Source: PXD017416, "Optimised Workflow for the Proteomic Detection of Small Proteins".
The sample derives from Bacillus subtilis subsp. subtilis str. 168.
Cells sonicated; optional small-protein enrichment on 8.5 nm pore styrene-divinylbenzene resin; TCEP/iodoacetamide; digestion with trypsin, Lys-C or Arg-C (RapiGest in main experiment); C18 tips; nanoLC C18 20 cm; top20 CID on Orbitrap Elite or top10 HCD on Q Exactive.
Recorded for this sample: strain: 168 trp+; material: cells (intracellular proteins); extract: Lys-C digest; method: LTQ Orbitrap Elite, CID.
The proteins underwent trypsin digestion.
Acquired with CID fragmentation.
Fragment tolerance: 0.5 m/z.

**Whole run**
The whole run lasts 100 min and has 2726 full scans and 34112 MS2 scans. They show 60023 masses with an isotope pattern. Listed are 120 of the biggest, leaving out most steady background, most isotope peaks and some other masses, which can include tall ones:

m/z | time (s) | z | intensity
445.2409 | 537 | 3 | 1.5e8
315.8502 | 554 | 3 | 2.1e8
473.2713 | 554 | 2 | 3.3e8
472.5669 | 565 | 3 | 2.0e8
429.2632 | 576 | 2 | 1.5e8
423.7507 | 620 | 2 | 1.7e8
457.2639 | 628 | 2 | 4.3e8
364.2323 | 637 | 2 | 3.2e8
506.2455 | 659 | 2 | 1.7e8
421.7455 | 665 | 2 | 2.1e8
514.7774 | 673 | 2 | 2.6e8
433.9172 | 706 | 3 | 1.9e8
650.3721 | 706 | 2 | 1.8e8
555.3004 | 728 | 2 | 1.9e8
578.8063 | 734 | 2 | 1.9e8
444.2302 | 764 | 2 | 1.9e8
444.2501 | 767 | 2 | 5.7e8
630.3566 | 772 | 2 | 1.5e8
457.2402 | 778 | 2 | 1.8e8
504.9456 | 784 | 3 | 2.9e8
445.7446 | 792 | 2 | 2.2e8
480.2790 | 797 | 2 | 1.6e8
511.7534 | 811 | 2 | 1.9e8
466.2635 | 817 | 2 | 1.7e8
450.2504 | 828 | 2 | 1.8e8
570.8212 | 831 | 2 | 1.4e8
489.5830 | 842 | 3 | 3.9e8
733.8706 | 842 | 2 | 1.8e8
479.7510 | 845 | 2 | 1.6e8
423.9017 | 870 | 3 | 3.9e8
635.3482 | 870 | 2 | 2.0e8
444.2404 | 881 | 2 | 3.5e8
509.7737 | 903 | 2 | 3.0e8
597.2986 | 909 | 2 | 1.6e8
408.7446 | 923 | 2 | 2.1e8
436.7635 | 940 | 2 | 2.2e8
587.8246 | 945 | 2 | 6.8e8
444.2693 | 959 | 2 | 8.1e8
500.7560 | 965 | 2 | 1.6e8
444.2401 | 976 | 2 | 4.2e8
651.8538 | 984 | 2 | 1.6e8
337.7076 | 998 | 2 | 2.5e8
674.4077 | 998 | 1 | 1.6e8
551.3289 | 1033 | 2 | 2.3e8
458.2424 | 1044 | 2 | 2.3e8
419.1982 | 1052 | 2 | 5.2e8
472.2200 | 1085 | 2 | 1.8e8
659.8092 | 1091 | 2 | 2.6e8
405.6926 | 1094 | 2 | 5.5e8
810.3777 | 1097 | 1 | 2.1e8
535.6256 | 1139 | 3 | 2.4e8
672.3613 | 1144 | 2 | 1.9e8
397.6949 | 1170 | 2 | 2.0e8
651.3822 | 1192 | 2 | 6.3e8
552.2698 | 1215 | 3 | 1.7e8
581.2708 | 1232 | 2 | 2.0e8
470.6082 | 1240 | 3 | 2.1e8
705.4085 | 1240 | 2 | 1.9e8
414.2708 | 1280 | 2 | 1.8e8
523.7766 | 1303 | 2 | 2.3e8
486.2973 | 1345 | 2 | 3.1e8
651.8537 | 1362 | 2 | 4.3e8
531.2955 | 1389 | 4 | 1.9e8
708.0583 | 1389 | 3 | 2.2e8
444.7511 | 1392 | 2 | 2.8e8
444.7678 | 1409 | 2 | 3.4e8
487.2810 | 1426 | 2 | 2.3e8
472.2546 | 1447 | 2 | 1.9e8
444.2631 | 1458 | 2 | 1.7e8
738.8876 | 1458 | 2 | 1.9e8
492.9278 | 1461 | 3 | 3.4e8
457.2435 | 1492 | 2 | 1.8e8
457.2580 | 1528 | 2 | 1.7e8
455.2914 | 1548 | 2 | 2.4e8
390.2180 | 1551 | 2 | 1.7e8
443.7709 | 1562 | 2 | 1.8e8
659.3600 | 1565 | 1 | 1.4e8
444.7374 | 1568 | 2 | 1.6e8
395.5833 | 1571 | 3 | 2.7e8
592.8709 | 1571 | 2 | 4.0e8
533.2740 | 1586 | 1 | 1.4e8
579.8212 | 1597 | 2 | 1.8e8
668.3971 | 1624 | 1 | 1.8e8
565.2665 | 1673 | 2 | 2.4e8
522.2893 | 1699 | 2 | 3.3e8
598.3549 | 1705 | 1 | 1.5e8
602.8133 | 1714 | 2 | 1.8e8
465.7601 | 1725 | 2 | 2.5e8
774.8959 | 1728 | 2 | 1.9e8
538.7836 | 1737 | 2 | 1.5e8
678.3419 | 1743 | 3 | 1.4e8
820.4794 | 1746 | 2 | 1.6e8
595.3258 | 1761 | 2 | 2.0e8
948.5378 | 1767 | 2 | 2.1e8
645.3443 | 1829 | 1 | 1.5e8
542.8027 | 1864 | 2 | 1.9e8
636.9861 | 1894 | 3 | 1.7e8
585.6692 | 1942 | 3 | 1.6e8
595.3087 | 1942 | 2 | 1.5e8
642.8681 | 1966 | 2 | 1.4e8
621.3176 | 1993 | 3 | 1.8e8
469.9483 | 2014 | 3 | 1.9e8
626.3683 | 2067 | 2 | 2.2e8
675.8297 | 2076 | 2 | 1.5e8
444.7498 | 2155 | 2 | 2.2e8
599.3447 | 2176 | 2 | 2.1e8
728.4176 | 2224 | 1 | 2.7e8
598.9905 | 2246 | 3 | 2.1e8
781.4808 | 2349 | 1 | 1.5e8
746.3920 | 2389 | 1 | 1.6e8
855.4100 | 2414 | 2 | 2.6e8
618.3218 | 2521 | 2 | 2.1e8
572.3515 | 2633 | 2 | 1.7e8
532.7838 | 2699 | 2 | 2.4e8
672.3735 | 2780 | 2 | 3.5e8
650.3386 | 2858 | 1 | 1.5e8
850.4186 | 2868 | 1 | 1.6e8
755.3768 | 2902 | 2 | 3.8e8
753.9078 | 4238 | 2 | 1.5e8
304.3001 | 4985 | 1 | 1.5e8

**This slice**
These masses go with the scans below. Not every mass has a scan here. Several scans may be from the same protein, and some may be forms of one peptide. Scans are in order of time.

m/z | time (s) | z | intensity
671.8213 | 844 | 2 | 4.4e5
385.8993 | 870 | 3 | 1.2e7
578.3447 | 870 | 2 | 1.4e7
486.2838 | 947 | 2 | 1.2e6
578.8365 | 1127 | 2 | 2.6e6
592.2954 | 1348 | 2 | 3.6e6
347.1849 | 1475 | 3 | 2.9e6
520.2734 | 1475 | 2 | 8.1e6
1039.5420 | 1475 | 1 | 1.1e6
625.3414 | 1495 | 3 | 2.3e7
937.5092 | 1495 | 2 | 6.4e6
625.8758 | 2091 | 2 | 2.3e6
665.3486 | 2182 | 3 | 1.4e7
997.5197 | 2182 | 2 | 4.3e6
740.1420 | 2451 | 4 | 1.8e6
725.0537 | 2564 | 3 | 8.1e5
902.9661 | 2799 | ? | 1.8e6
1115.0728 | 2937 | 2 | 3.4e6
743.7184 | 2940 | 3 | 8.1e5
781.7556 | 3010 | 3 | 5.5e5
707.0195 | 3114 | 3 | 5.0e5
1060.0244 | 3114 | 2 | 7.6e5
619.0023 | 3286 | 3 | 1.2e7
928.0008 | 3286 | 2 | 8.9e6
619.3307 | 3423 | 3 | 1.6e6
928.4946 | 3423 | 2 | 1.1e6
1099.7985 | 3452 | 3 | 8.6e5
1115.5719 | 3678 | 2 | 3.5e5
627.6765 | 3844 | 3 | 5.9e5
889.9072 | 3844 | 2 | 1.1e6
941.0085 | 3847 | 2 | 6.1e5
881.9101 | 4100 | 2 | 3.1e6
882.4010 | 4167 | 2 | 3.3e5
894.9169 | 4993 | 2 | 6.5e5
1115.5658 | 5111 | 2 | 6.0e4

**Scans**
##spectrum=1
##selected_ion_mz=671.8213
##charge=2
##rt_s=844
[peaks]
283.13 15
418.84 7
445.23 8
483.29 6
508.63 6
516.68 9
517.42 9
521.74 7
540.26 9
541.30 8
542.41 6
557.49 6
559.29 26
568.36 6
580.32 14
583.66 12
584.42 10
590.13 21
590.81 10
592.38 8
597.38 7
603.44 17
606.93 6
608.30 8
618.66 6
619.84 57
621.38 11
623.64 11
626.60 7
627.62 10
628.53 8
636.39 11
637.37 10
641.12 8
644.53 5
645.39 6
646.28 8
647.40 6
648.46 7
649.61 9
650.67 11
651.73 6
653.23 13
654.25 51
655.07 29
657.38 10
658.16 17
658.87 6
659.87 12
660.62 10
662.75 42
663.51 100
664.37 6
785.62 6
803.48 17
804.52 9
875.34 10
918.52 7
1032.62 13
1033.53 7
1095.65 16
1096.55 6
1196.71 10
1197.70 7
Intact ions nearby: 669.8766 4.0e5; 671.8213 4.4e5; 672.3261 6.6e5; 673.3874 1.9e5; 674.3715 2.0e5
Assignment: YFNDAERQATK - 99%
Protein: Chaperone protein DnaK (dnaK, P17820)
Peak identities:
603.44,y5
803.48,y7 +AE
918.52,y8 +D
1032.62,y9 +N
540.26,b4
1095.65,b9
1196.71,b10 +T
785.62,y7-H2O
283.13,a2
662.75,prec-H2O++
804.52,y7 M+1
1033.53,y9 M+1
1096.55,b9 M+1
1197.70,b10 M+1

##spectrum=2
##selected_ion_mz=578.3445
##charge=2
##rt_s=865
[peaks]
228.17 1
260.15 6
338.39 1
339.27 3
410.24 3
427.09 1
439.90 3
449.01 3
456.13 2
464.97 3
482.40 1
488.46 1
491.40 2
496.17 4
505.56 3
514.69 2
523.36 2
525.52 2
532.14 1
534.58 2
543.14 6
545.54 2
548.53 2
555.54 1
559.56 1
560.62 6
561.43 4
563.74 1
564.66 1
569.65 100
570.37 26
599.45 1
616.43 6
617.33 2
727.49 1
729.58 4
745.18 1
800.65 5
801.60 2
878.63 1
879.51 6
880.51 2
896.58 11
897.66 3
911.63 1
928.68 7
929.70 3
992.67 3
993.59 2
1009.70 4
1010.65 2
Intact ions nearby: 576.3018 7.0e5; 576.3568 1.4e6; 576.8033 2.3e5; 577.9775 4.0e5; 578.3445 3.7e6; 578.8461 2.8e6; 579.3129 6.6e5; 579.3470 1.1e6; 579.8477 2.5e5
Assignment: QVQAIAREIK - 99%
Protein: Ribosomal silencing factor RsfS (rsfS, P54457)
Peak identities:
260.15,y2 +IK
545.54,y4 +RE
616.43,y5 +A
729.58,y6 +I
800.65,y7 +A
928.68,y8 +Q
464.97,y8++
896.58,b8
339.27,b3-NH3
410.24,b4-NH3
523.36,b5-NH3
879.51,b8-NH3
992.67,b9-NH3
569.65,prec-H2O++
617.33,y5 M+1
801.60,y7 M+1
880.51,b8-NH3 M+1
897.66,b8 M+1
929.70,y8 M+1
993.59,b9-NH3 M+1

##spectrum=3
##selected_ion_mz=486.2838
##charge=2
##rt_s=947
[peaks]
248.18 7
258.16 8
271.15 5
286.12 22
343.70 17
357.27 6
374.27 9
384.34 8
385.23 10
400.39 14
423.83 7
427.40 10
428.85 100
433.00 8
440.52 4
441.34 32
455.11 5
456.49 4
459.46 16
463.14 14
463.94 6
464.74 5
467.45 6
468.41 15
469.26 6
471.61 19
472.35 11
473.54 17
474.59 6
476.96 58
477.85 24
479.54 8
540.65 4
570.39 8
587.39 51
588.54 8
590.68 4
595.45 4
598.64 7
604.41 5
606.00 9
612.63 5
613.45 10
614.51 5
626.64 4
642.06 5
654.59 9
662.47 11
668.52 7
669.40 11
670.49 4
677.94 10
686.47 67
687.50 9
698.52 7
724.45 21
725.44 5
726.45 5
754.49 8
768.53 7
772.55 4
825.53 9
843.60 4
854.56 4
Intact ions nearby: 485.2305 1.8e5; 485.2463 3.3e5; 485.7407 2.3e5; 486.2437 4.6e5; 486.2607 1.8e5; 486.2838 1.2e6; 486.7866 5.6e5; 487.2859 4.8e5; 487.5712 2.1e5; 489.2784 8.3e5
Assignment: N(deam)GIVNVRAK - 99%
Protein: Chaperone protein DnaK (dnaK, P17820)
Peak identities:
374.27,y3 +RAK
587.39,y5 +NV
686.47,y6 +V
343.70,y6++
400.39,y7++ +I
428.85,y8++ +G
286.12,b3 +N(deam)GI
385.23,b4 +V
754.49,b7 +NVR
825.53,b8 +A
669.40,y6-NH3
258.16,a3
726.45,a7
476.96,prec-H2O++
588.54,y5 M+1
670.49,y6-NH3 M+1
687.50,y6 M+1

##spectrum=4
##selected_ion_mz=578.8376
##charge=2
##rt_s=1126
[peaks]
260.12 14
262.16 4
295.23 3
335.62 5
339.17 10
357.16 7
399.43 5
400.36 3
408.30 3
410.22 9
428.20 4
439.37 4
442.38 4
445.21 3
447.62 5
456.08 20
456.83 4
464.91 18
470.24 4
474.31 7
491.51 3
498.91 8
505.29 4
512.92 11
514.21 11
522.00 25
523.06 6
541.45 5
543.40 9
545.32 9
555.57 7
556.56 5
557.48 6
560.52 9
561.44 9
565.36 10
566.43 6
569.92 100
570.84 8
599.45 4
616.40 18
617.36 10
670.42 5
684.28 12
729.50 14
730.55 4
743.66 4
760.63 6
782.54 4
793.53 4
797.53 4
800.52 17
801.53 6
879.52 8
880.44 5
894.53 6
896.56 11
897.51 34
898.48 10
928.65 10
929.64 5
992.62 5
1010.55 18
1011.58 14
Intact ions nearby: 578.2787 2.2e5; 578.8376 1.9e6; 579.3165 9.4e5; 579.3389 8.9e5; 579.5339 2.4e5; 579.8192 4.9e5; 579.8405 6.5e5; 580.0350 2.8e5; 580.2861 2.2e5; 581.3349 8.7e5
Against scan 2, this peptide measures about 0.99 Da heavier. Shared peaks include scan 2's y2, y4, y5, y6, y7, y8 and y8++.
Assignment: Q(deam)VQAIAREIK - 99%
Protein: Ribosomal silencing factor RsfS (rsfS, P54457)
Peak identities:
260.12,y2 +IK
545.32,y4 +RE
616.40,y5 +A
729.50,y6 +I
800.52,y7 +A
928.65,y8 +Q
464.91,y8++
357.16,b3 +Q(deam)VQ
428.20,b4 +A
541.45,b5 +I
897.51,b8 +ARE
1010.55,b9 +I
599.45,y5-NH3
782.54,y7-H2O
339.17,b3-H2O
410.22,b4-H2O
879.52,b8-H2O
992.62,b9-H2O
569.92,prec-H2O++
617.36,y5 M+1
730.55,y6 M+1
801.53,y7 M+1
898.48,b8 M+1
929.64,y8 M+1
1011.58,b9 M+1

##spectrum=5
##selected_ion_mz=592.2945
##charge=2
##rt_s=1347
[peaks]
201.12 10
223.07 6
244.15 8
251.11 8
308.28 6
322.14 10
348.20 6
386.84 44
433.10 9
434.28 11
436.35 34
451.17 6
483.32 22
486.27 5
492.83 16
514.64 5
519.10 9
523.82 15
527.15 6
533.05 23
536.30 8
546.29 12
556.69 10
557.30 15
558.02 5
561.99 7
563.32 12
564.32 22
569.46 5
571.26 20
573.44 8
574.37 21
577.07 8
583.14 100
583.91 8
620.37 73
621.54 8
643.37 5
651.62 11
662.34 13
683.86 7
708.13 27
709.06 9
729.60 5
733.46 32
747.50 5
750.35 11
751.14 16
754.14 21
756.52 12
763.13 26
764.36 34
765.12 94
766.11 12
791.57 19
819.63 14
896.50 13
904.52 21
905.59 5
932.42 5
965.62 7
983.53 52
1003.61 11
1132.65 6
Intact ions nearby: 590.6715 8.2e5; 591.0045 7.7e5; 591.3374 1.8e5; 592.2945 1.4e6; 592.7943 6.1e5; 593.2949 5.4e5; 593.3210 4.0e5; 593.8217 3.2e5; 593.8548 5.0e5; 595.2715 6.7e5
Assignment: AESYLGETVSK - 99%
Protein: Chaperone protein DnaK (dnaK, P17820)
Peak identities:
434.28,y4
563.32,y5 +E
620.37,y6 +G
733.46,y7 +L
896.50,y8 +Y
983.53,y9 +S
201.12,b2 +AE
451.17,b4 +SY
564.32,b5 +L
750.35,b7 +GE
965.62,y9-H2O
932.42,b9-H2O
536.30,a5
546.29,b5-H2O or y5-NH3
583.14,prec-H2O++
621.54,y6 M+1

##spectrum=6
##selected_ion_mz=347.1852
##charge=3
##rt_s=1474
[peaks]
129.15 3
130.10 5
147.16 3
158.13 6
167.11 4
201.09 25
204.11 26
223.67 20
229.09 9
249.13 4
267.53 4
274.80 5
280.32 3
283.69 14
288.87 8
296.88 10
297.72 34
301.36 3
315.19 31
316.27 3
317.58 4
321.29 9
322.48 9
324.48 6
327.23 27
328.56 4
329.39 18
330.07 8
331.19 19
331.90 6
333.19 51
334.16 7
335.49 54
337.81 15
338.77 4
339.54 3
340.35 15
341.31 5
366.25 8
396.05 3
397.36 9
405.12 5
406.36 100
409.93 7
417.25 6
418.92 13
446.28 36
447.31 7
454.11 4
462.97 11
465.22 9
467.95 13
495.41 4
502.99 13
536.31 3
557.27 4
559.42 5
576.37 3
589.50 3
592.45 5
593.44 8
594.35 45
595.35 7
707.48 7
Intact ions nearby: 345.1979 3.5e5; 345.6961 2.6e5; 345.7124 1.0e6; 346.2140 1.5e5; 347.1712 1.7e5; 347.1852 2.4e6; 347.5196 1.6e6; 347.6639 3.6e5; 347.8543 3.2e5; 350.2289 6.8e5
Assignment: DLHVEIEGK - 99%
Protein: Vegetative protein 296 (sufC, P80866)
Peak identities:
147.16,y1 +K
204.11,y2 +G
333.19,y3 +E
446.28,y4 +I
223.67,y4++
337.81,y6++ +VE
406.36,y7++ +H
462.97,y8++ +L
229.09,b2 +DL
366.25,b3 +H
465.22,b4 +V
594.35,b5 +E
297.72,b5++
707.48,b6 +I
418.92,b7++ +E
130.10,y1-NH3
315.19,y3-H2O
397.36,y7-H2O++
201.09,a2
595.35,b5 M+1

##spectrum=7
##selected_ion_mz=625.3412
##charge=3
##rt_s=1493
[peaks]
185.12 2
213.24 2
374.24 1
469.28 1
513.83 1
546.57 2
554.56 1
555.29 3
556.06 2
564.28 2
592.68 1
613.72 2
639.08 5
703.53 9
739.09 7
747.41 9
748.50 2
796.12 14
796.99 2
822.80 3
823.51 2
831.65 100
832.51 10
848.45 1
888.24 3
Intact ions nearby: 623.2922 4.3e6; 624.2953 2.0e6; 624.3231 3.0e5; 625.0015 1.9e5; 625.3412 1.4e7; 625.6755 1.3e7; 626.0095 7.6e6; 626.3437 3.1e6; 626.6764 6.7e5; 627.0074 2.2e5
Assignment: VIANAEGNRTTPSVVAFK - 90%
Protein: Chaperone protein DnaK (dnaK, P17820)
Peak identities:
747.41,y7
639.08,y12++
703.53,y13++ +E
739.09,y14++ +A
796.12,y15++ +N
831.65,y16++ +A
888.24,y17++ +I
213.24,b2 +VI
469.28,b5 +ANA
564.28,b11++
555.29,b11-H2O++
185.12,a2
748.50,y7 M+1

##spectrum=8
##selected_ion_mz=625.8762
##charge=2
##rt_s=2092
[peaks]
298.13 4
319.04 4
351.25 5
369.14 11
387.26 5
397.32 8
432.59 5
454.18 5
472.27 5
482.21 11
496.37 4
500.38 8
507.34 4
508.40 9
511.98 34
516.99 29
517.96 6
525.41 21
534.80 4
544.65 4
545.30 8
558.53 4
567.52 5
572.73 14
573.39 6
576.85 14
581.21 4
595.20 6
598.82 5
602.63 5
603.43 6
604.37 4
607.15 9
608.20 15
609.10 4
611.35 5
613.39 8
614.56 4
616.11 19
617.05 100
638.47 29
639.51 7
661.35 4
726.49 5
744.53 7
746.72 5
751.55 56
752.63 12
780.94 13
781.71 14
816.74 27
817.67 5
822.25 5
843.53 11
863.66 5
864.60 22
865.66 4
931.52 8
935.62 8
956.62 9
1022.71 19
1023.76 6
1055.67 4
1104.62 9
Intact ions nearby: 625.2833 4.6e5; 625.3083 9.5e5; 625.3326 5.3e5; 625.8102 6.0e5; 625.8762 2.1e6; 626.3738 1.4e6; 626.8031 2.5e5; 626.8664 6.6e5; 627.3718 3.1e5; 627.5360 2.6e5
Assignment: EVSAIILQHLK - 99%
Protein: Chaperone protein DnaK (dnaK, P17820)
Peak identities:
397.32,y3 +HLK
525.41,y4 +Q
638.47,y5 +L
751.55,y6 +I
864.60,y7 +I
935.62,y8 +A
1022.71,y9 +S
511.98,y9++
387.26,b4
500.38,b5 +I
613.39,b6 +I
726.49,b7 +L
1104.62,b10 +QHL
507.34,y4-H2O
508.40,y4-NH3
298.13,b3-H2O
369.14,b4-H2O
617.05,prec-H2O++
614.56,b6 M+1
639.51,y5 M+1
752.63,y6 M+1
865.66,y7 M+1
1023.76,y9 M+1

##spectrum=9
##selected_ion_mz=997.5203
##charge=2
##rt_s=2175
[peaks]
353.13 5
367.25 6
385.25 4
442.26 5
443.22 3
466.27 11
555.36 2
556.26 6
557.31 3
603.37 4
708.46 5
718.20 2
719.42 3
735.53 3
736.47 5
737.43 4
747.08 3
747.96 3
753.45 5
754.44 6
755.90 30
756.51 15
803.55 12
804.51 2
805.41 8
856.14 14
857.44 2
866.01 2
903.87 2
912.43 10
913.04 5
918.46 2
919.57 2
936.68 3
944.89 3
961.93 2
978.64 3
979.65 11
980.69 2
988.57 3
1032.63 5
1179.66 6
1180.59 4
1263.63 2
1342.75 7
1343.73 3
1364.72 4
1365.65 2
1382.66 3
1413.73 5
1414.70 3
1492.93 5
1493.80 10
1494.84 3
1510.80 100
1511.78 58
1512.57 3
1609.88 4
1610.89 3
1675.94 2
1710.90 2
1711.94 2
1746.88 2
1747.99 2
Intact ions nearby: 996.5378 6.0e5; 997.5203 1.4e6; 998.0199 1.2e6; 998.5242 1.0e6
Relative to scan 1, the neutral mass is about 651.40 Da heavier. The peaks in common include that scan's y5, y7, y8 and y9. Shifted by that mass: that scan's b9 to 1746.88 (b16 here).
Assignment: AVITVPAYFNDAERQATK - 99%
Protein: Chaperone protein DnaK (dnaK, P17820)
Peak identities:
603.37,y5
803.55,y7 +AE
918.46,y8 +D
1032.63,y9 +N
1179.66,y10 +F
1342.75,y11 +Y
1413.73,y12 +A
1510.80,y13 +P
755.90,y13++
1609.88,y14 +V
1710.90,y15 +T
856.14,y15++
912.43,y16++ +I
385.25,b4
1675.94,b15
1746.88,b16 +A
1492.93,y13-H2O
1493.80,y13-NH3
367.25,b4-H2O
466.27,b5-H2O
988.57,prec-H2O++
804.51,y7 M+1
1180.59,y10 M+1
1343.73,y11 M+1
1414.70,y12 M+1
1494.84,y13-NH3 M+1
1511.78,y13 M+1
1610.89,y14 M+1
1711.94,y15 M+1
1747.99,b16 M+1

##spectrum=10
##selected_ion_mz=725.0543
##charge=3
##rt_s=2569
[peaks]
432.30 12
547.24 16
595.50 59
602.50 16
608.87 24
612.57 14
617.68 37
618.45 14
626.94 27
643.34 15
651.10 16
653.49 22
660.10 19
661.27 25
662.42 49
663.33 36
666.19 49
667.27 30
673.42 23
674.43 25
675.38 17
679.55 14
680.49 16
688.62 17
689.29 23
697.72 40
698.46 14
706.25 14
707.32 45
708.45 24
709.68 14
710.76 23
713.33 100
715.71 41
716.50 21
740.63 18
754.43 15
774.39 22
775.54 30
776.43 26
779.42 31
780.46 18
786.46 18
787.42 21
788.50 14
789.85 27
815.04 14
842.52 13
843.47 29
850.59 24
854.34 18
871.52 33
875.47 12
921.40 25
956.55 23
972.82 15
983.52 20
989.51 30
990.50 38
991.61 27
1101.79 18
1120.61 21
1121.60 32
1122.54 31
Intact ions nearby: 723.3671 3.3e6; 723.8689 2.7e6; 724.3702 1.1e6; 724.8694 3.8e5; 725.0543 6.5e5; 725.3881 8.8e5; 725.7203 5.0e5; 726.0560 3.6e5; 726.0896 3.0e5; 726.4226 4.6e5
Assignment: EVERIINEPTAAALAYGLDK - 99%
Protein: Chaperone protein DnaK (dnaK, P17820)
Peak identities:
432.30,y4
666.19,y6 +AY
779.42,y7 +L
921.40,y9 +AA
547.24,y11++ +TA
854.34,b7
983.52,b8 +E
626.94,b11++ +PTA
662.42,b12++ +A
697.72,b13++ +A
754.43,b14++ +L
789.85,b15++ +A
871.52,b16++ +Y
956.55,b18++ +GL
595.50,y12++ or y5
780.46,y7 M+1

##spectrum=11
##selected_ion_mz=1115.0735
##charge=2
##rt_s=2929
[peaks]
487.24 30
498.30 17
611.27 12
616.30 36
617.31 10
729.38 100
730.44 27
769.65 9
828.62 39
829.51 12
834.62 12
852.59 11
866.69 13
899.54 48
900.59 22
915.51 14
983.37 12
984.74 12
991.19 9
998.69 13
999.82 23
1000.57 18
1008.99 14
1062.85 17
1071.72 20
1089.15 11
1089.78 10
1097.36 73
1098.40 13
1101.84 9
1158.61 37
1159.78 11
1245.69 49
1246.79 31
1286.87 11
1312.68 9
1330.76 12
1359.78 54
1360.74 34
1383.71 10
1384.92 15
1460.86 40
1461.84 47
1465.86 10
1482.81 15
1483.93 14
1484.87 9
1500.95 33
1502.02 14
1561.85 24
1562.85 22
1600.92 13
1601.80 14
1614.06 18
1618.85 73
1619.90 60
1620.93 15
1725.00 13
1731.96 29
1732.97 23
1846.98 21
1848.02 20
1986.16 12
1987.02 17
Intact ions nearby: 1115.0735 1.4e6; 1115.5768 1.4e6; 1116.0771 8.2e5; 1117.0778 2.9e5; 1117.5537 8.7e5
Assignment: VIGIDLGTTNSC(cam)VAVLEGGEPK - 99%
Protein: Chaperone protein DnaK (dnaK, P17820)
Peak identities:
487.24,y5
616.30,y6 +E
729.38,y7 +L
828.62,y8 +V
899.54,y9 +A
998.69,y10 +V
1158.61,y11 +C(cam)
1245.69,y12 +S
1359.78,y13 +N
1460.86,y14 +T
1561.85,y15 +T
1618.85,y16 +G
1731.96,y17 +L
866.69,y17++
1846.98,y18 +D
1008.99,y20++ +GI
498.30,b5
611.27,b6 +L
769.65,b8 +GT
984.74,b10 +TN
1071.72,b11 +S
1330.76,b13 +C(cam)V
1500.95,b15 +AV
1614.06,b16 +L
1986.16,b20
1600.92,y16-H2O
1601.80,y16-NH3
852.59,b9-H2O
1312.68,b13-H2O
1383.71,b14-H2O
1482.81,b15-H2O
1725.00,b17-H2O
617.31,y6 M+1
730.44,y7 M+1
829.51,y8 M+1
900.59,y9 M+1
1159.78,y11 M+1
1246.79,y12 M+1
1360.74,y13 M+1
1483.93,b15-H2O M+1
1502.02,b15 M+1
1562.85,y15 M+1
1619.90,y16 M+1
1732.97,y17 M+1
1848.02,y18 M+1
1987.02,b20 M+1

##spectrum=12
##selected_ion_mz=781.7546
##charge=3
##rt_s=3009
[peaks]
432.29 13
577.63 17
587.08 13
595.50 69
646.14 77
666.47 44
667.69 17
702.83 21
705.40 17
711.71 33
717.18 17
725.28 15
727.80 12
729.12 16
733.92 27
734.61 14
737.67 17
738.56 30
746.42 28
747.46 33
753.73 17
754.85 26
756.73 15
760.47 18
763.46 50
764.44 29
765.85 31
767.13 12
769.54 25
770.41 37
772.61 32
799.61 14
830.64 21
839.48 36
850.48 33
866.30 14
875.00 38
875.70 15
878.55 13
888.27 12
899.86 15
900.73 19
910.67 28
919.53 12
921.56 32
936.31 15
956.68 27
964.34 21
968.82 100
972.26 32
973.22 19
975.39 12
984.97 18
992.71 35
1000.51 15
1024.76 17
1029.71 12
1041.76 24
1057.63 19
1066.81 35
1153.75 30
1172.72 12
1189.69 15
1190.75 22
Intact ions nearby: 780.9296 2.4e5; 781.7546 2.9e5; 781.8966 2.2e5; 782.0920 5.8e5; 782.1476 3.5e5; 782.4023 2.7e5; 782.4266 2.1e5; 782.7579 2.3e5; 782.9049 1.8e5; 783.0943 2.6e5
Relative to scan 10, the neutral mass is about 170.10 Da heavier. The peaks in common include that scan's y4, y6 and y9. Shifted by that mass, divided by the ion's charge: that scan's b7 to 1024.76 (b9 here), b8 to 1153.75 (b10 here), b12++ to 747.46 (b14++ here), b14++ to 839.48 (b16++ here), b15++ to 875.00 (b17++ here).
Assignment: GLEVERIINEPTAAALAYGLDK - 99%
Protein: Chaperone protein DnaK (dnaK, P17820)
Peak identities:
432.29,y4
595.50,y5 +Y
666.47,y6 +A
850.48,y8 +AL
921.56,y9 +A
992.71,y10 +A
1190.75,y12 +PT
910.67,b8
1024.76,b9 +N
1153.75,b10 +E
577.63,b10++
747.46,b14++
839.48,b16++ +AL
875.00,b17++ +A
956.68,b18++ +Y
1041.76,b20++ +GL
830.64,y16++ or b16-H2O++

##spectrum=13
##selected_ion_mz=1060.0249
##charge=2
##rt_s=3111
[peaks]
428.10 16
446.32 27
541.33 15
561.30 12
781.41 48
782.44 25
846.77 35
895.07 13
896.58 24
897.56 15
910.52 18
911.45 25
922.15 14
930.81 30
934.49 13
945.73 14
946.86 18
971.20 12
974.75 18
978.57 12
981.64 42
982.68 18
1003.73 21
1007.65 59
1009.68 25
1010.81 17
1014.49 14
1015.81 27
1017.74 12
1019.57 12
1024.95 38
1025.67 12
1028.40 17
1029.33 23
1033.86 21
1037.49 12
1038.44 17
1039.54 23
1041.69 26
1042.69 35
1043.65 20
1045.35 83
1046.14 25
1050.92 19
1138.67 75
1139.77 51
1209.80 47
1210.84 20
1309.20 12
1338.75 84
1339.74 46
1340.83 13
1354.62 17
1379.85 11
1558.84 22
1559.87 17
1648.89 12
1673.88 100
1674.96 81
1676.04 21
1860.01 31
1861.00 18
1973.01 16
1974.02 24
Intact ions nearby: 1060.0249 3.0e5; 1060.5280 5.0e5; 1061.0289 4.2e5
Assignment: (+26)-SGGAELAQRLEAEGYDWIK - 85% / something unlisted - 15%
Protein: Vegetative protein 296 (sufC, P80866)
Peak identities:
446.32,y3 +WIK
561.30,y4 +D
781.41,y6 +GY
910.52,y7 +E
981.64,y8 +A
1379.85,y11 +RLE
846.77,y14++ +LAQ
946.86,y16++ +AE
1003.73,y18++ +GG
541.33,b6
896.58,b9 +AQR
1009.68,b10 +L
1138.67,b11 +E
1209.80,b12 +A
1338.75,b13 +E
1558.84,b15 +GY
1673.88,b16 +D
1860.01,b17 +W
930.81,b17++
1973.01,b18 +I
782.44,y6 M+1
897.56,b9 M+1
982.68,y8 M+1
1010.81,b10 M+1
1139.77,b11 M+1
1210.84,b12 M+1
1339.74,b13 M+1
1559.87,b15 M+1
1674.96,b16 M+1
1861.00,b17 M+1

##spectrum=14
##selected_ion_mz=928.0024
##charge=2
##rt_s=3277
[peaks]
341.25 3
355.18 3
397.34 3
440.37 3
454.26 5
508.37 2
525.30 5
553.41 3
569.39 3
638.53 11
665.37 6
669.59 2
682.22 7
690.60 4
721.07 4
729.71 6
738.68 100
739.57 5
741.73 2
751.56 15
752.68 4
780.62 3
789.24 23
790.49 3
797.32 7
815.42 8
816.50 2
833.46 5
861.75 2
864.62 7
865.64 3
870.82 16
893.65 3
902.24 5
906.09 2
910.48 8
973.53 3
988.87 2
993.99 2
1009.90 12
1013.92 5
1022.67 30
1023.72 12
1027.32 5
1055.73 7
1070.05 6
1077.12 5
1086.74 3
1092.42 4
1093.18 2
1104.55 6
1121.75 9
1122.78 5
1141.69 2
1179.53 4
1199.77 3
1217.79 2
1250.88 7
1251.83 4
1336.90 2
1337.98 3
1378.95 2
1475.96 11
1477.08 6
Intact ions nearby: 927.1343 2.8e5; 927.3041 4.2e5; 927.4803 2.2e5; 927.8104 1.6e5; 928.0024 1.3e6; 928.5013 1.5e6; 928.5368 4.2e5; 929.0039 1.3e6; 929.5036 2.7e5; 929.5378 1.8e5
Relative to scan 8, this peptide measures about 604.25 Da heavier. Shared peaks include scan 8's y3, y4, y5, y6, y7 and y9. Shifted by that mass: scan 8's b5 to 1104.55 (b10 here), b6 to 1217.79 (b11 here).
Assignment: DYTPQEVSAIILQHLK - 99%
Protein: Chaperone protein DnaK (dnaK, P17820)
Peak identities:
397.34,y3 +HLK
525.30,y4 +Q
638.53,y5 +L
751.56,y6 +I
864.62,y7 +I
1022.67,y9 +SA
1121.75,y10 +V
1250.88,y11 +E
1378.95,y12 +Q
1475.96,y13 +P
738.68,y13++
789.24,y14++ +T
870.82,y15++ +Y
833.46,b7
1104.55,b10 +SAI
1217.79,b11 +I
508.37,y4-NH3
815.42,b7-H2O
973.53,b9-H2O
1199.77,b11-H2O
752.68,y6 M+1
865.64,y7 M+1
1023.72,y9 M+1
1122.78,y10 M+1
1251.83,y11 M+1
1477.08,y13 M+1

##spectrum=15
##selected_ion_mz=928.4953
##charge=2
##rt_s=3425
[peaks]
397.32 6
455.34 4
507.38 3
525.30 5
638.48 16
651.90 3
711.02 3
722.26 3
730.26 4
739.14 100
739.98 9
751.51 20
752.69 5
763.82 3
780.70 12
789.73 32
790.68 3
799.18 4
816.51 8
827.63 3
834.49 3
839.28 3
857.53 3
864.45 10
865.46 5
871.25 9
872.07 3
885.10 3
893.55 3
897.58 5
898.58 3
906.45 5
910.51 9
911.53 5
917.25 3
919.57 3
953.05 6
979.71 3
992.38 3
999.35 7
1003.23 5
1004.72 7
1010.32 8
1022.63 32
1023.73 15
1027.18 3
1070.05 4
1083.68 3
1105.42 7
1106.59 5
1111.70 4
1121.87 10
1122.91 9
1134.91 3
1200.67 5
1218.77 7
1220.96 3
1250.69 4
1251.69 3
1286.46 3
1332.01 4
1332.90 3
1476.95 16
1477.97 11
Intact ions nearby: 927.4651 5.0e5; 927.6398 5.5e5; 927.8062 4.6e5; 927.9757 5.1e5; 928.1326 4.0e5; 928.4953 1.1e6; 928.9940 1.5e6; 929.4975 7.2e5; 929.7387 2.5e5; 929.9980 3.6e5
Relative to scan 14, the neutral mass is about 0.99 Da heavier. Recurring here: that scan's y6, y7, y9, y10, y11, y13++, y14++ and y15++.
Assignment: DYTPQ(deam)EVSAIILQHLK - 95%
Protein: Chaperone protein DnaK (dnaK, P17820)
Peak identities:
397.32,y3 +HLK
525.30,y4 +Q
638.48,y5 +L
751.51,y6 +I
864.45,y7 +I
1022.63,y9 +SA
1121.87,y10 +V
1250.69,y11 +E
1476.95,y13 +PQ(deam)
739.14,y13++
789.73,y14++ +T
871.25,y15++ +Y
834.49,b7
992.38,b9 +SA
1105.42,b10 +I
1218.77,b11 +I
507.38,y4-H2O
1004.72,y9-H2O
780.70,y14-H2O++
816.51,b7-H2O
1200.67,b11-H2O
919.57,prec-H2O++
752.69,y6 M+1
865.46,y7 M+1
1023.73,y9 M+1
1106.59,b10 M+1
1251.69,y11 M+1
1477.97,y13 M+1

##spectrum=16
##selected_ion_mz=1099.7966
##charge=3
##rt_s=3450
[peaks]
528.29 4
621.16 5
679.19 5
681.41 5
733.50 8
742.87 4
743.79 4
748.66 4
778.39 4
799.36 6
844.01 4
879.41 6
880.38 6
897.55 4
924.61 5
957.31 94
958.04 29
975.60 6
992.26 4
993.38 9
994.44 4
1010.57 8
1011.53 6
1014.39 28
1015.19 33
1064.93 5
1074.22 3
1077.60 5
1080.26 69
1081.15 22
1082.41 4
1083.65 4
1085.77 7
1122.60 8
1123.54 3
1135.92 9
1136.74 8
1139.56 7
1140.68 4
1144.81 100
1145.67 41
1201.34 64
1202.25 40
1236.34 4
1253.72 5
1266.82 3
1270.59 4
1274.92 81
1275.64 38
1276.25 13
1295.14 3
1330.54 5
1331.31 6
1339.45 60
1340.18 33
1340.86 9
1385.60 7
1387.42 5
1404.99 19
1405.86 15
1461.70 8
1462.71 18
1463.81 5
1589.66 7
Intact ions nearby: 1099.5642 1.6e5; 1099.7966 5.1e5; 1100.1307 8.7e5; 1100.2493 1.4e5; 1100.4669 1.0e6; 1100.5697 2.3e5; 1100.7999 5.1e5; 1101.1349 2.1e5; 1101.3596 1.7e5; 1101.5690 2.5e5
Assignment: MDENMEFLEMDPEMAQRYLNEGFSGGEK - 99%
Protein: Vegetative protein 296 (sufC, P80866)
Peak identities:
681.41,y7
742.87,y13++
778.39,y14++ +A
844.01,y15++ +M
957.31,y17++ +PE
1014.39,y18++ +D
1080.26,y19++ +M
1144.81,y20++ +E
1201.34,y21++ +L
1274.92,y22++ +F
1339.45,y23++ +E
1404.99,y24++ +M
1461.70,y25++ +N
621.16,b5
1010.57,b8 +EFL
1139.56,b9 +E
1270.59,b10 +M
1385.60,b11 +D
993.38,b8-NH3
1135.92,y20-H2O++ or y20-NH3++
994.44,b8-NH3 M+1
1011.53,b8 M+1
1140.68,b9 M+1

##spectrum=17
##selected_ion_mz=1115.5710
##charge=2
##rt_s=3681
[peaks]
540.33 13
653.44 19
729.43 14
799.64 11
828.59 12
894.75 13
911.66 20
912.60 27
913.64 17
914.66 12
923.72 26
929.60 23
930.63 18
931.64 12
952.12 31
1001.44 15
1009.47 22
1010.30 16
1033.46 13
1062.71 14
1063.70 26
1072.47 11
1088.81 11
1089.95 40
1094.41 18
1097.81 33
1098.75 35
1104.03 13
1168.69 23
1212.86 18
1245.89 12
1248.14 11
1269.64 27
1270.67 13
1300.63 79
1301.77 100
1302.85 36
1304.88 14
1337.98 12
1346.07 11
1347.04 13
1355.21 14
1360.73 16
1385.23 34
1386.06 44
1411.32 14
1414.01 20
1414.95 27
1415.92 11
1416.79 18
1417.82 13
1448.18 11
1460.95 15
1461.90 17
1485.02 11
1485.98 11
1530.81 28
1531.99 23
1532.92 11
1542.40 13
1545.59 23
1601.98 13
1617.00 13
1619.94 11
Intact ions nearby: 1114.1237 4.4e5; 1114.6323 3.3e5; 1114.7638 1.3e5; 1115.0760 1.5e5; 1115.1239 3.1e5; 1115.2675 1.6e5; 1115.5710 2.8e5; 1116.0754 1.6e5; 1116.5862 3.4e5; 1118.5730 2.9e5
Relative to scan 11, the neutral mass is about 0.99 Da heavier. The peaks in common include scan 11's y7, y8 and y20++.
Assignment: VIGIDLGTTN(deam)SC(cam)VAVLEGGEPK - 70% / something unlisted - 30%
Protein: Chaperone protein DnaK (dnaK, P17820), if the peptide is right
Peak identities:
729.43,y7
828.59,y8 +V
1360.73,y13
1461.90,y14 +T
1619.94,y16 +GT
1009.47,y20++
1072.47,b11

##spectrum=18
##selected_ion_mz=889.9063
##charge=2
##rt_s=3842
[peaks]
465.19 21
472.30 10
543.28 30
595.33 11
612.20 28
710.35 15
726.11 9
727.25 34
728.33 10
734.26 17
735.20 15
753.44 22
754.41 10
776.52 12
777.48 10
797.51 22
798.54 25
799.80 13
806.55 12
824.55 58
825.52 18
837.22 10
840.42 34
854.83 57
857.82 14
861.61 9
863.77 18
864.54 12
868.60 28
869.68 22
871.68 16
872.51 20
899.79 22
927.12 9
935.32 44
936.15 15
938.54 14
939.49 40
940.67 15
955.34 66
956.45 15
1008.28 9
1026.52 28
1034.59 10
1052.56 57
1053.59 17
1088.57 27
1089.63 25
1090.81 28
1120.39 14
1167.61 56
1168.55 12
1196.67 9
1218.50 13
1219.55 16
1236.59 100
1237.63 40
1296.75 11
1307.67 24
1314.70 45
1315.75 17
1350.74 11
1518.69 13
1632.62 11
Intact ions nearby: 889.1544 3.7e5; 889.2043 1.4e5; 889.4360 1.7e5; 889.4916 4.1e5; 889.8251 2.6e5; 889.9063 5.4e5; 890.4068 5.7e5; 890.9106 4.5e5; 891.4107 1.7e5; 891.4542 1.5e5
Assignment: LWGDAPLADLDFGM(ox)NQ - 99%
Protein: Ribosomal silencing factor RsfS (rsfS, P54457)
Peak identities:
465.19,y4
612.20,y5 +F
727.25,y6 +D
840.42,y7 +L
955.34,y8 +D
1026.52,y9 +A
1236.59,y11 +PL
1307.67,y12 +A
472.30,b4
543.28,b5 +A
753.44,b7 +PL
824.55,b8 +A
939.49,b9 +D
1052.56,b10 +L
1167.61,b11 +D
1314.70,b12 +F
1518.69,b14 +GM(ox)
1219.55,y11-NH3
806.55,b8-H2O
1034.59,b10-H2O
1296.75,b12-H2O
728.33,y6 M+1
754.41,b7 M+1
825.52,b8 M+1
940.67,b9 M+1
956.45,y8 M+1
1053.59,b10 M+1
1168.55,b11 M+1
1237.63,y11 M+1
1315.75,b12 M+1

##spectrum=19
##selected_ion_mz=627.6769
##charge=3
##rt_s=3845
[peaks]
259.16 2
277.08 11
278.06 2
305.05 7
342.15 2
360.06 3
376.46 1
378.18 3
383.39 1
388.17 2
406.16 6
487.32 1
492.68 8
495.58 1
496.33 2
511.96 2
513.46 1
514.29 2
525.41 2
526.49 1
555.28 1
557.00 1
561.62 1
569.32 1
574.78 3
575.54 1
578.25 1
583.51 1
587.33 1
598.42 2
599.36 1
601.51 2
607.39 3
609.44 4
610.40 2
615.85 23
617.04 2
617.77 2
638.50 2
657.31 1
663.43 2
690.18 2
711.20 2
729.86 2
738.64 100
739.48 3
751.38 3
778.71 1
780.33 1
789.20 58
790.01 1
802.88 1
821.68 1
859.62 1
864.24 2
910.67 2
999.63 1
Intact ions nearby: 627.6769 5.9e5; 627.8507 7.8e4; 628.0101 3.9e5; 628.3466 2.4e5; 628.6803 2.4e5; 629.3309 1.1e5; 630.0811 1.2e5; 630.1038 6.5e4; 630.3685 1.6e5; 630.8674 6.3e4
Relative to scan 14, the neutral mass is about 26.02 Da heavier. Recurring here: scan 14's y4, y5, y6, y13++ and y14++.
Assignment: (+26)-DYTPQEVSAIILQHLK - 85% / something unlisted - 15%
Protein: Chaperone protein DnaK (dnaK, P17820)
Peak identities:
525.41,y4
638.50,y5 +L
751.38,y6 +I
511.96,y9++ +SAI
738.64,y13++
492.68,y13+++
789.20,y14++ +T
305.05,b2 +(+26)-DY
406.16,b3 +T
388.17,b3-H2O
277.08,a2
378.18,a3

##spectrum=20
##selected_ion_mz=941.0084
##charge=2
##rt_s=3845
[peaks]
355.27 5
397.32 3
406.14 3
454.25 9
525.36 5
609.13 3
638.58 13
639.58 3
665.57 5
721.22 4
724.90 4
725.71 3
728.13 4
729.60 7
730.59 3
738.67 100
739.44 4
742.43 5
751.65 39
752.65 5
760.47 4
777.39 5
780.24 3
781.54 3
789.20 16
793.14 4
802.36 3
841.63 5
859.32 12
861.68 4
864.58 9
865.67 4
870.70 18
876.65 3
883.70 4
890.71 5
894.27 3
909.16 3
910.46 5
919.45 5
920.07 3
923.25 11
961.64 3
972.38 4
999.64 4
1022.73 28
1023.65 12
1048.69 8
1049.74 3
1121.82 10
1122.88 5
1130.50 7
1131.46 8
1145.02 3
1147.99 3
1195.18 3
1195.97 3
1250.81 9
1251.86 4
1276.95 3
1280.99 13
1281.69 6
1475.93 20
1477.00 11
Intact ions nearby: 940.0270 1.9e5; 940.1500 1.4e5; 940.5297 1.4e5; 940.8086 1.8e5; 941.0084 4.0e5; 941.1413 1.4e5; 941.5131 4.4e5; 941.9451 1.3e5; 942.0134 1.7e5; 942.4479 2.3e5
Same neutral mass as scan 19, at another charge and at about the same time. Shared peaks include scan 19's b3, y4, y5, y6, y13++ and y14++.
Assignment: (+26)-DYTPQEVSAIILQHLK - 85% / something unlisted - 15%
Protein: Chaperone protein DnaK (dnaK, P17820)
Peak identities:
397.32,y3 +HLK
525.36,y4 +Q
638.58,y5 +L
751.65,y6 +I
864.58,y7 +I
1022.73,y9 +SA
1121.82,y10 +V
1250.81,y11 +E
1475.93,y13 +PQ
738.67,y13++
789.20,y14++ +T
870.70,y15++ +Y
406.14,b3 +(+26)-DYT
760.47,b6 +PQE
859.32,b7 +V
1130.50,b10 +SAI
742.43,b6-H2O
841.63,b7-H2O
999.64,b9-H2O
639.58,y5 M+1
752.65,y6 M+1
865.67,y7 M+1
1023.65,y9 M+1
1122.88,y10 M+1
1251.86,y11 M+1
1477.00,y13 M+1

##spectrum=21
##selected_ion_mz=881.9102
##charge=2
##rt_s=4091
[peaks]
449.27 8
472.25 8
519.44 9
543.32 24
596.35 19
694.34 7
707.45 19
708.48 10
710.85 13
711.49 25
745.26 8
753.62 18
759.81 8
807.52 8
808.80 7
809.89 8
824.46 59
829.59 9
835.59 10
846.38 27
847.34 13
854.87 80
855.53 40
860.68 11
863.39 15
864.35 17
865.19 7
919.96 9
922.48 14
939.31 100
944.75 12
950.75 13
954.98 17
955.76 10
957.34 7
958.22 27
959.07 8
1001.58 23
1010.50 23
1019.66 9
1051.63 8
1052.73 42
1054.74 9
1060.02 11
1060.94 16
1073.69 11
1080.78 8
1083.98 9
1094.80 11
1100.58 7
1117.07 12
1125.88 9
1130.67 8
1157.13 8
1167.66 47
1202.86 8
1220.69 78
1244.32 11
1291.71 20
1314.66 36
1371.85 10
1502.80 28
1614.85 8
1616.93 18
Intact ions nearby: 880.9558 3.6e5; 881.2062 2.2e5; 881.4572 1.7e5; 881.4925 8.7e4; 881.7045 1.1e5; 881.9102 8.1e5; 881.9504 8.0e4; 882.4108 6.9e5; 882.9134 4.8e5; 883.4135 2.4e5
Compared with scan 18, this peptide measures about 15.99 Da lighter. Shared peaks include that scan's b4, b5, b7, b10, b11 and b12. Moved by the same mass: that scan's b14 to 1502.80, y4 to 449.27, y5 to 596.35, y6 to 711.49, y8 to 939.31.
Assignment: LWGDAPLADLDFGMNQ - 99%
Protein: Ribosomal silencing factor RsfS (rsfS, P54457)
Peak identities:
449.27,y4
596.35,y5 +F
711.49,y6 +D
939.31,y8 +DL
1010.50,y9 +A
1220.69,y11 +PL
1291.71,y12 +A
472.25,b4
543.32,b5 +A
753.62,b7 +PL
1052.73,b10 +ADL
1167.66,b11 +D
1314.66,b12 +F
1371.85,b13 +G
1502.80,b14 +M
1616.93,b15 +N
694.34,y6-NH3
824.46,y7 or b8

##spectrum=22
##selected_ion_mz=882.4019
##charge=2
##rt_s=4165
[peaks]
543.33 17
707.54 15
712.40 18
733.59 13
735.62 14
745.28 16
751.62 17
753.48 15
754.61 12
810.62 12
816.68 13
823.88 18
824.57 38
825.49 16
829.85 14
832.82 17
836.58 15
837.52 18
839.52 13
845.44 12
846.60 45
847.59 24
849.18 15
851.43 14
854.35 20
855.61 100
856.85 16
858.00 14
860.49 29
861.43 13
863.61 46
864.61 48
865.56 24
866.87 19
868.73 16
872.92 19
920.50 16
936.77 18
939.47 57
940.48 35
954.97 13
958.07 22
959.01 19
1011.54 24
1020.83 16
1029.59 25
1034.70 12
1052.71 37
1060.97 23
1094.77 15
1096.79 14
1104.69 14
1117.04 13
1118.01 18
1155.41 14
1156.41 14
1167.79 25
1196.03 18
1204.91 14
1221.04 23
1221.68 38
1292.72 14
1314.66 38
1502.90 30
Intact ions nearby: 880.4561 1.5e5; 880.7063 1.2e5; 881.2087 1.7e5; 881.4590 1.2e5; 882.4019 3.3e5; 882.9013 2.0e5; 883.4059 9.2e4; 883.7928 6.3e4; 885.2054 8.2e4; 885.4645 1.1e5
Compared with scan 21, the neutral mass is about 0.98 Da heavier. Shared peaks include that scan's b5, b7, b10, b11, b12 and b14.
Assignment: LWGDAPLADLDFGMNQ(deam) - 85% / LWGDAPLADLDFGMN(deam)Q - 15%
Positional isomers that this scan does not fully resolve.
Protein: Ribosomal silencing factor RsfS (rsfS, P54457)
Peak identities under the best match:
712.40,y6
825.49,y7 +L
940.48,y8 +D
1011.54,y9 +A
1221.68,y11 +PL
1292.72,y12 +A
543.33,b5
753.48,b7 +PL
824.57,b8 +A
939.47,b9 +D
1052.71,b10 +L
1167.79,b11 +D
1314.66,b12 +F
1502.90,b14 +GM
1034.70,b10-H2O

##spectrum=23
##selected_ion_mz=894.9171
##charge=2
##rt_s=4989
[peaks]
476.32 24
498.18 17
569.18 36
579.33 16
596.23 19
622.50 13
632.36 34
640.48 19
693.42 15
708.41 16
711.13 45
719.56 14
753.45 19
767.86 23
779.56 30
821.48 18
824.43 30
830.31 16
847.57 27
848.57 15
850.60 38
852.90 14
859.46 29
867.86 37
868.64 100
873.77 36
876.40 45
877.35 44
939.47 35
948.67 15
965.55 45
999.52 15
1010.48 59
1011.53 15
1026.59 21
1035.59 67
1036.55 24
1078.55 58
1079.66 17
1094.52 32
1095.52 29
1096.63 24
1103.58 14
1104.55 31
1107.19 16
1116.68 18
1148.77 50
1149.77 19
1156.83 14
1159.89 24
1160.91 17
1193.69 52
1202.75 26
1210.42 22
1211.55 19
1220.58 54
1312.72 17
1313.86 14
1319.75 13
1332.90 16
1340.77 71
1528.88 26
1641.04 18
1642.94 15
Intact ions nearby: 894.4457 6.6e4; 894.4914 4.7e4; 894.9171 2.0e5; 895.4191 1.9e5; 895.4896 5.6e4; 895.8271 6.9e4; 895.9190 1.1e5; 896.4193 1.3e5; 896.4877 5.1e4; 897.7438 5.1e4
Relative to scan 21, this peptide measures about 26.01 Da heavier. Recurring here: that scan's y5, y6, y8, y9 and y11. Shifted by that mass: scan 21's b4 to 498.18, b5 to 569.18, b7 to 779.56, b10 to 1078.55, b11 to 1193.69.
Assignment: (+26)-LWGDAPLADLDFGMNQ - 85% / something unlisted - 15%
Protein: Ribosomal silencing factor RsfS (rsfS, P54457)
Peak identities:
596.23,y5
711.13,y6 +D
824.43,y7 +L
939.47,y8 +D
1010.48,y9 +A
1220.58,y11 +PL
498.18,b4
569.18,b5 +A
779.56,b7 +PL
850.60,b8 +A
965.55,b9 +D
1078.55,b10 +L
1193.69,b11 +D
1340.77,b12 +F
1528.88,b14 +GM
1642.94,b15 +N
579.33,y5-NH3
693.42,y6-H2O
1011.53,y9 M+1
1079.66,b10 M+1

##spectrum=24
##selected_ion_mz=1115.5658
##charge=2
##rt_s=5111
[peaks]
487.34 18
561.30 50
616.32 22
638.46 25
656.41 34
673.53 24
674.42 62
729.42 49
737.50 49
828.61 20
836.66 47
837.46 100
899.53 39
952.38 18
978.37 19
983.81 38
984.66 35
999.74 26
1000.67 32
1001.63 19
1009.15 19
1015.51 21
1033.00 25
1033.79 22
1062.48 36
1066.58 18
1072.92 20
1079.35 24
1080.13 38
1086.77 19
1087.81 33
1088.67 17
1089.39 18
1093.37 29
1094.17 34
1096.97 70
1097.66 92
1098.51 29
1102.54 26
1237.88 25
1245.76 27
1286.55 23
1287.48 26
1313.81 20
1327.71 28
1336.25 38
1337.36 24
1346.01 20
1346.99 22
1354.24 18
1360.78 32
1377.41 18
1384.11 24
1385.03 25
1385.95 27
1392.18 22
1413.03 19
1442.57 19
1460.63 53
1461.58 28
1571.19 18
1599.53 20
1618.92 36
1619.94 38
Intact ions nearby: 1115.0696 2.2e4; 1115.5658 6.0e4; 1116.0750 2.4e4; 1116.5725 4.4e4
Relative to scan 11, the neutral mass is about 0.98 Da heavier. Shared peaks include that scan's y5, y6, y7, y8, y9 and y12.
Assignment: VIGIDLGTTN(deam)SC(cam)VAVLEGGEPK - 75% / VIGIDLGTTNSC(cam)VAVLEGGEPK with an M+1 precursor - 5% / something unlisted - 20%
A deamidated peptide is hard to tell from a heavier isotope of the unmodified one.
Protein: Chaperone protein DnaK (dnaK, P17820)
Peak identities under the best match:
487.34,y5
616.32,y6 +E
729.42,y7 +L
828.61,y8 +V
899.53,y9 +A
1245.76,y12 +SC(cam)V
1360.78,y13 +N(deam)
1313.81,b13-H2O

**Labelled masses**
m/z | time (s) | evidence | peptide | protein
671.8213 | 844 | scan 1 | YFNDAERQATK | dnaK
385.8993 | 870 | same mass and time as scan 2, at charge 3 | QVQAIAREIK | rsfS
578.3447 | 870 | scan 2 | QVQAIAREIK | rsfS
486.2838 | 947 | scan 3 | N(deam)GIVNVRAK | dnaK
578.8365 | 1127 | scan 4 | Q(deam)VQAIAREIK | rsfS
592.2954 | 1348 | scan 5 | AESYLGETVSK | dnaK
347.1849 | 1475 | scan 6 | DLHVEIEGK | sufC
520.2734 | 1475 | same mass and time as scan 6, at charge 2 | DLHVEIEGK | sufC
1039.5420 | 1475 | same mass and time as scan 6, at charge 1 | DLHVEIEGK | sufC
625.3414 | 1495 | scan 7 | VIANAEGNRTTPSVVAFK | dnaK
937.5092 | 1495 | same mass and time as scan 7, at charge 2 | VIANAEGNRTTPSVVAFK | dnaK
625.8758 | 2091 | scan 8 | EVSAIILQHLK | dnaK
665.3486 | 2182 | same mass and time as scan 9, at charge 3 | AVITVPAYFNDAERQATK | dnaK
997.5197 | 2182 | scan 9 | AVITVPAYFNDAERQATK | dnaK
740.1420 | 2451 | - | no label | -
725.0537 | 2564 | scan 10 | EVERIINEPTAAALAYGLDK | dnaK
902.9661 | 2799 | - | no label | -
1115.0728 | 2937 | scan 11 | VIGIDLGTTNSC(cam)VAVLEGGEPK | dnaK
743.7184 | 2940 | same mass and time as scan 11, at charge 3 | VIGIDLGTTNSC(cam)VAVLEGGEPK | dnaK
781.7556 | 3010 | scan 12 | GLEVERIINEPTAAALAYGLDK | dnaK
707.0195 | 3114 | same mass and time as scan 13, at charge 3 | (+26)-SGGAELAQRLEAEGYDWIK | sufC
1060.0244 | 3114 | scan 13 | (+26)-SGGAELAQRLEAEGYDWIK | sufC
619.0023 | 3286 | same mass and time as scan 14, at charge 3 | DYTPQEVSAIILQHLK | dnaK
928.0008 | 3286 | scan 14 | DYTPQEVSAIILQHLK | dnaK
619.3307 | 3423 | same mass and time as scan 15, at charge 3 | DYTPQ(deam)EVSAIILQHLK | dnaK
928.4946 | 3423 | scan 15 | DYTPQ(deam)EVSAIILQHLK | dnaK
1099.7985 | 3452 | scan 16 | MDENMEFLEMDPEMAQRYLNEGFSGGEK | sufC
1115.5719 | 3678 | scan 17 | VIGIDLGTTN(deam)SC(cam)VAVLEGGEPK (uncertain) | dnaK, if the peptide is right
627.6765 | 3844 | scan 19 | (+26)-DYTPQEVSAIILQHLK | dnaK
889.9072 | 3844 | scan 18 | LWGDAPLADLDFGM(ox)NQ | rsfS
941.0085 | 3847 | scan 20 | (+26)-DYTPQEVSAIILQHLK | dnaK
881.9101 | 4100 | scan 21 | LWGDAPLADLDFGMNQ | rsfS
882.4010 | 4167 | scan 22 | LWGDAPLADLDFGMNQ(deam) (site uncertain) | rsfS
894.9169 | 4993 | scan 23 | (+26)-LWGDAPLADLDFGMNQ | rsfS
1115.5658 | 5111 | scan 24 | VIGIDLGTTN(deam)SC(cam)VAVLEGGEPK (uncertain) | dnaK

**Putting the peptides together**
- Scans 1, 3, 5, 7, 8, 9, 10, 11, 12, 14, 15, 19, 20 and 24: 10 peptides of Chaperone protein DnaK (dnaK, P17820). These scans cover residues 4-43, 83-98, 101-129, 136-157 and 451-459 of its 611 residues. Scan 17 may belong here too.
- Scans 2, 4, 18, 21, 22 and 23: 2 peptides of Ribosomal silencing factor RsfS (rsfS, P54457). These scans cover residues 47-56 and 103-118 of its 118 residues.
- Scans 6, 13 and 16: 3 peptides of Vegetative protein 296 (sufC, P80866). These scans cover residues 10-18, 126-153 and 229-247 of its 261 residues.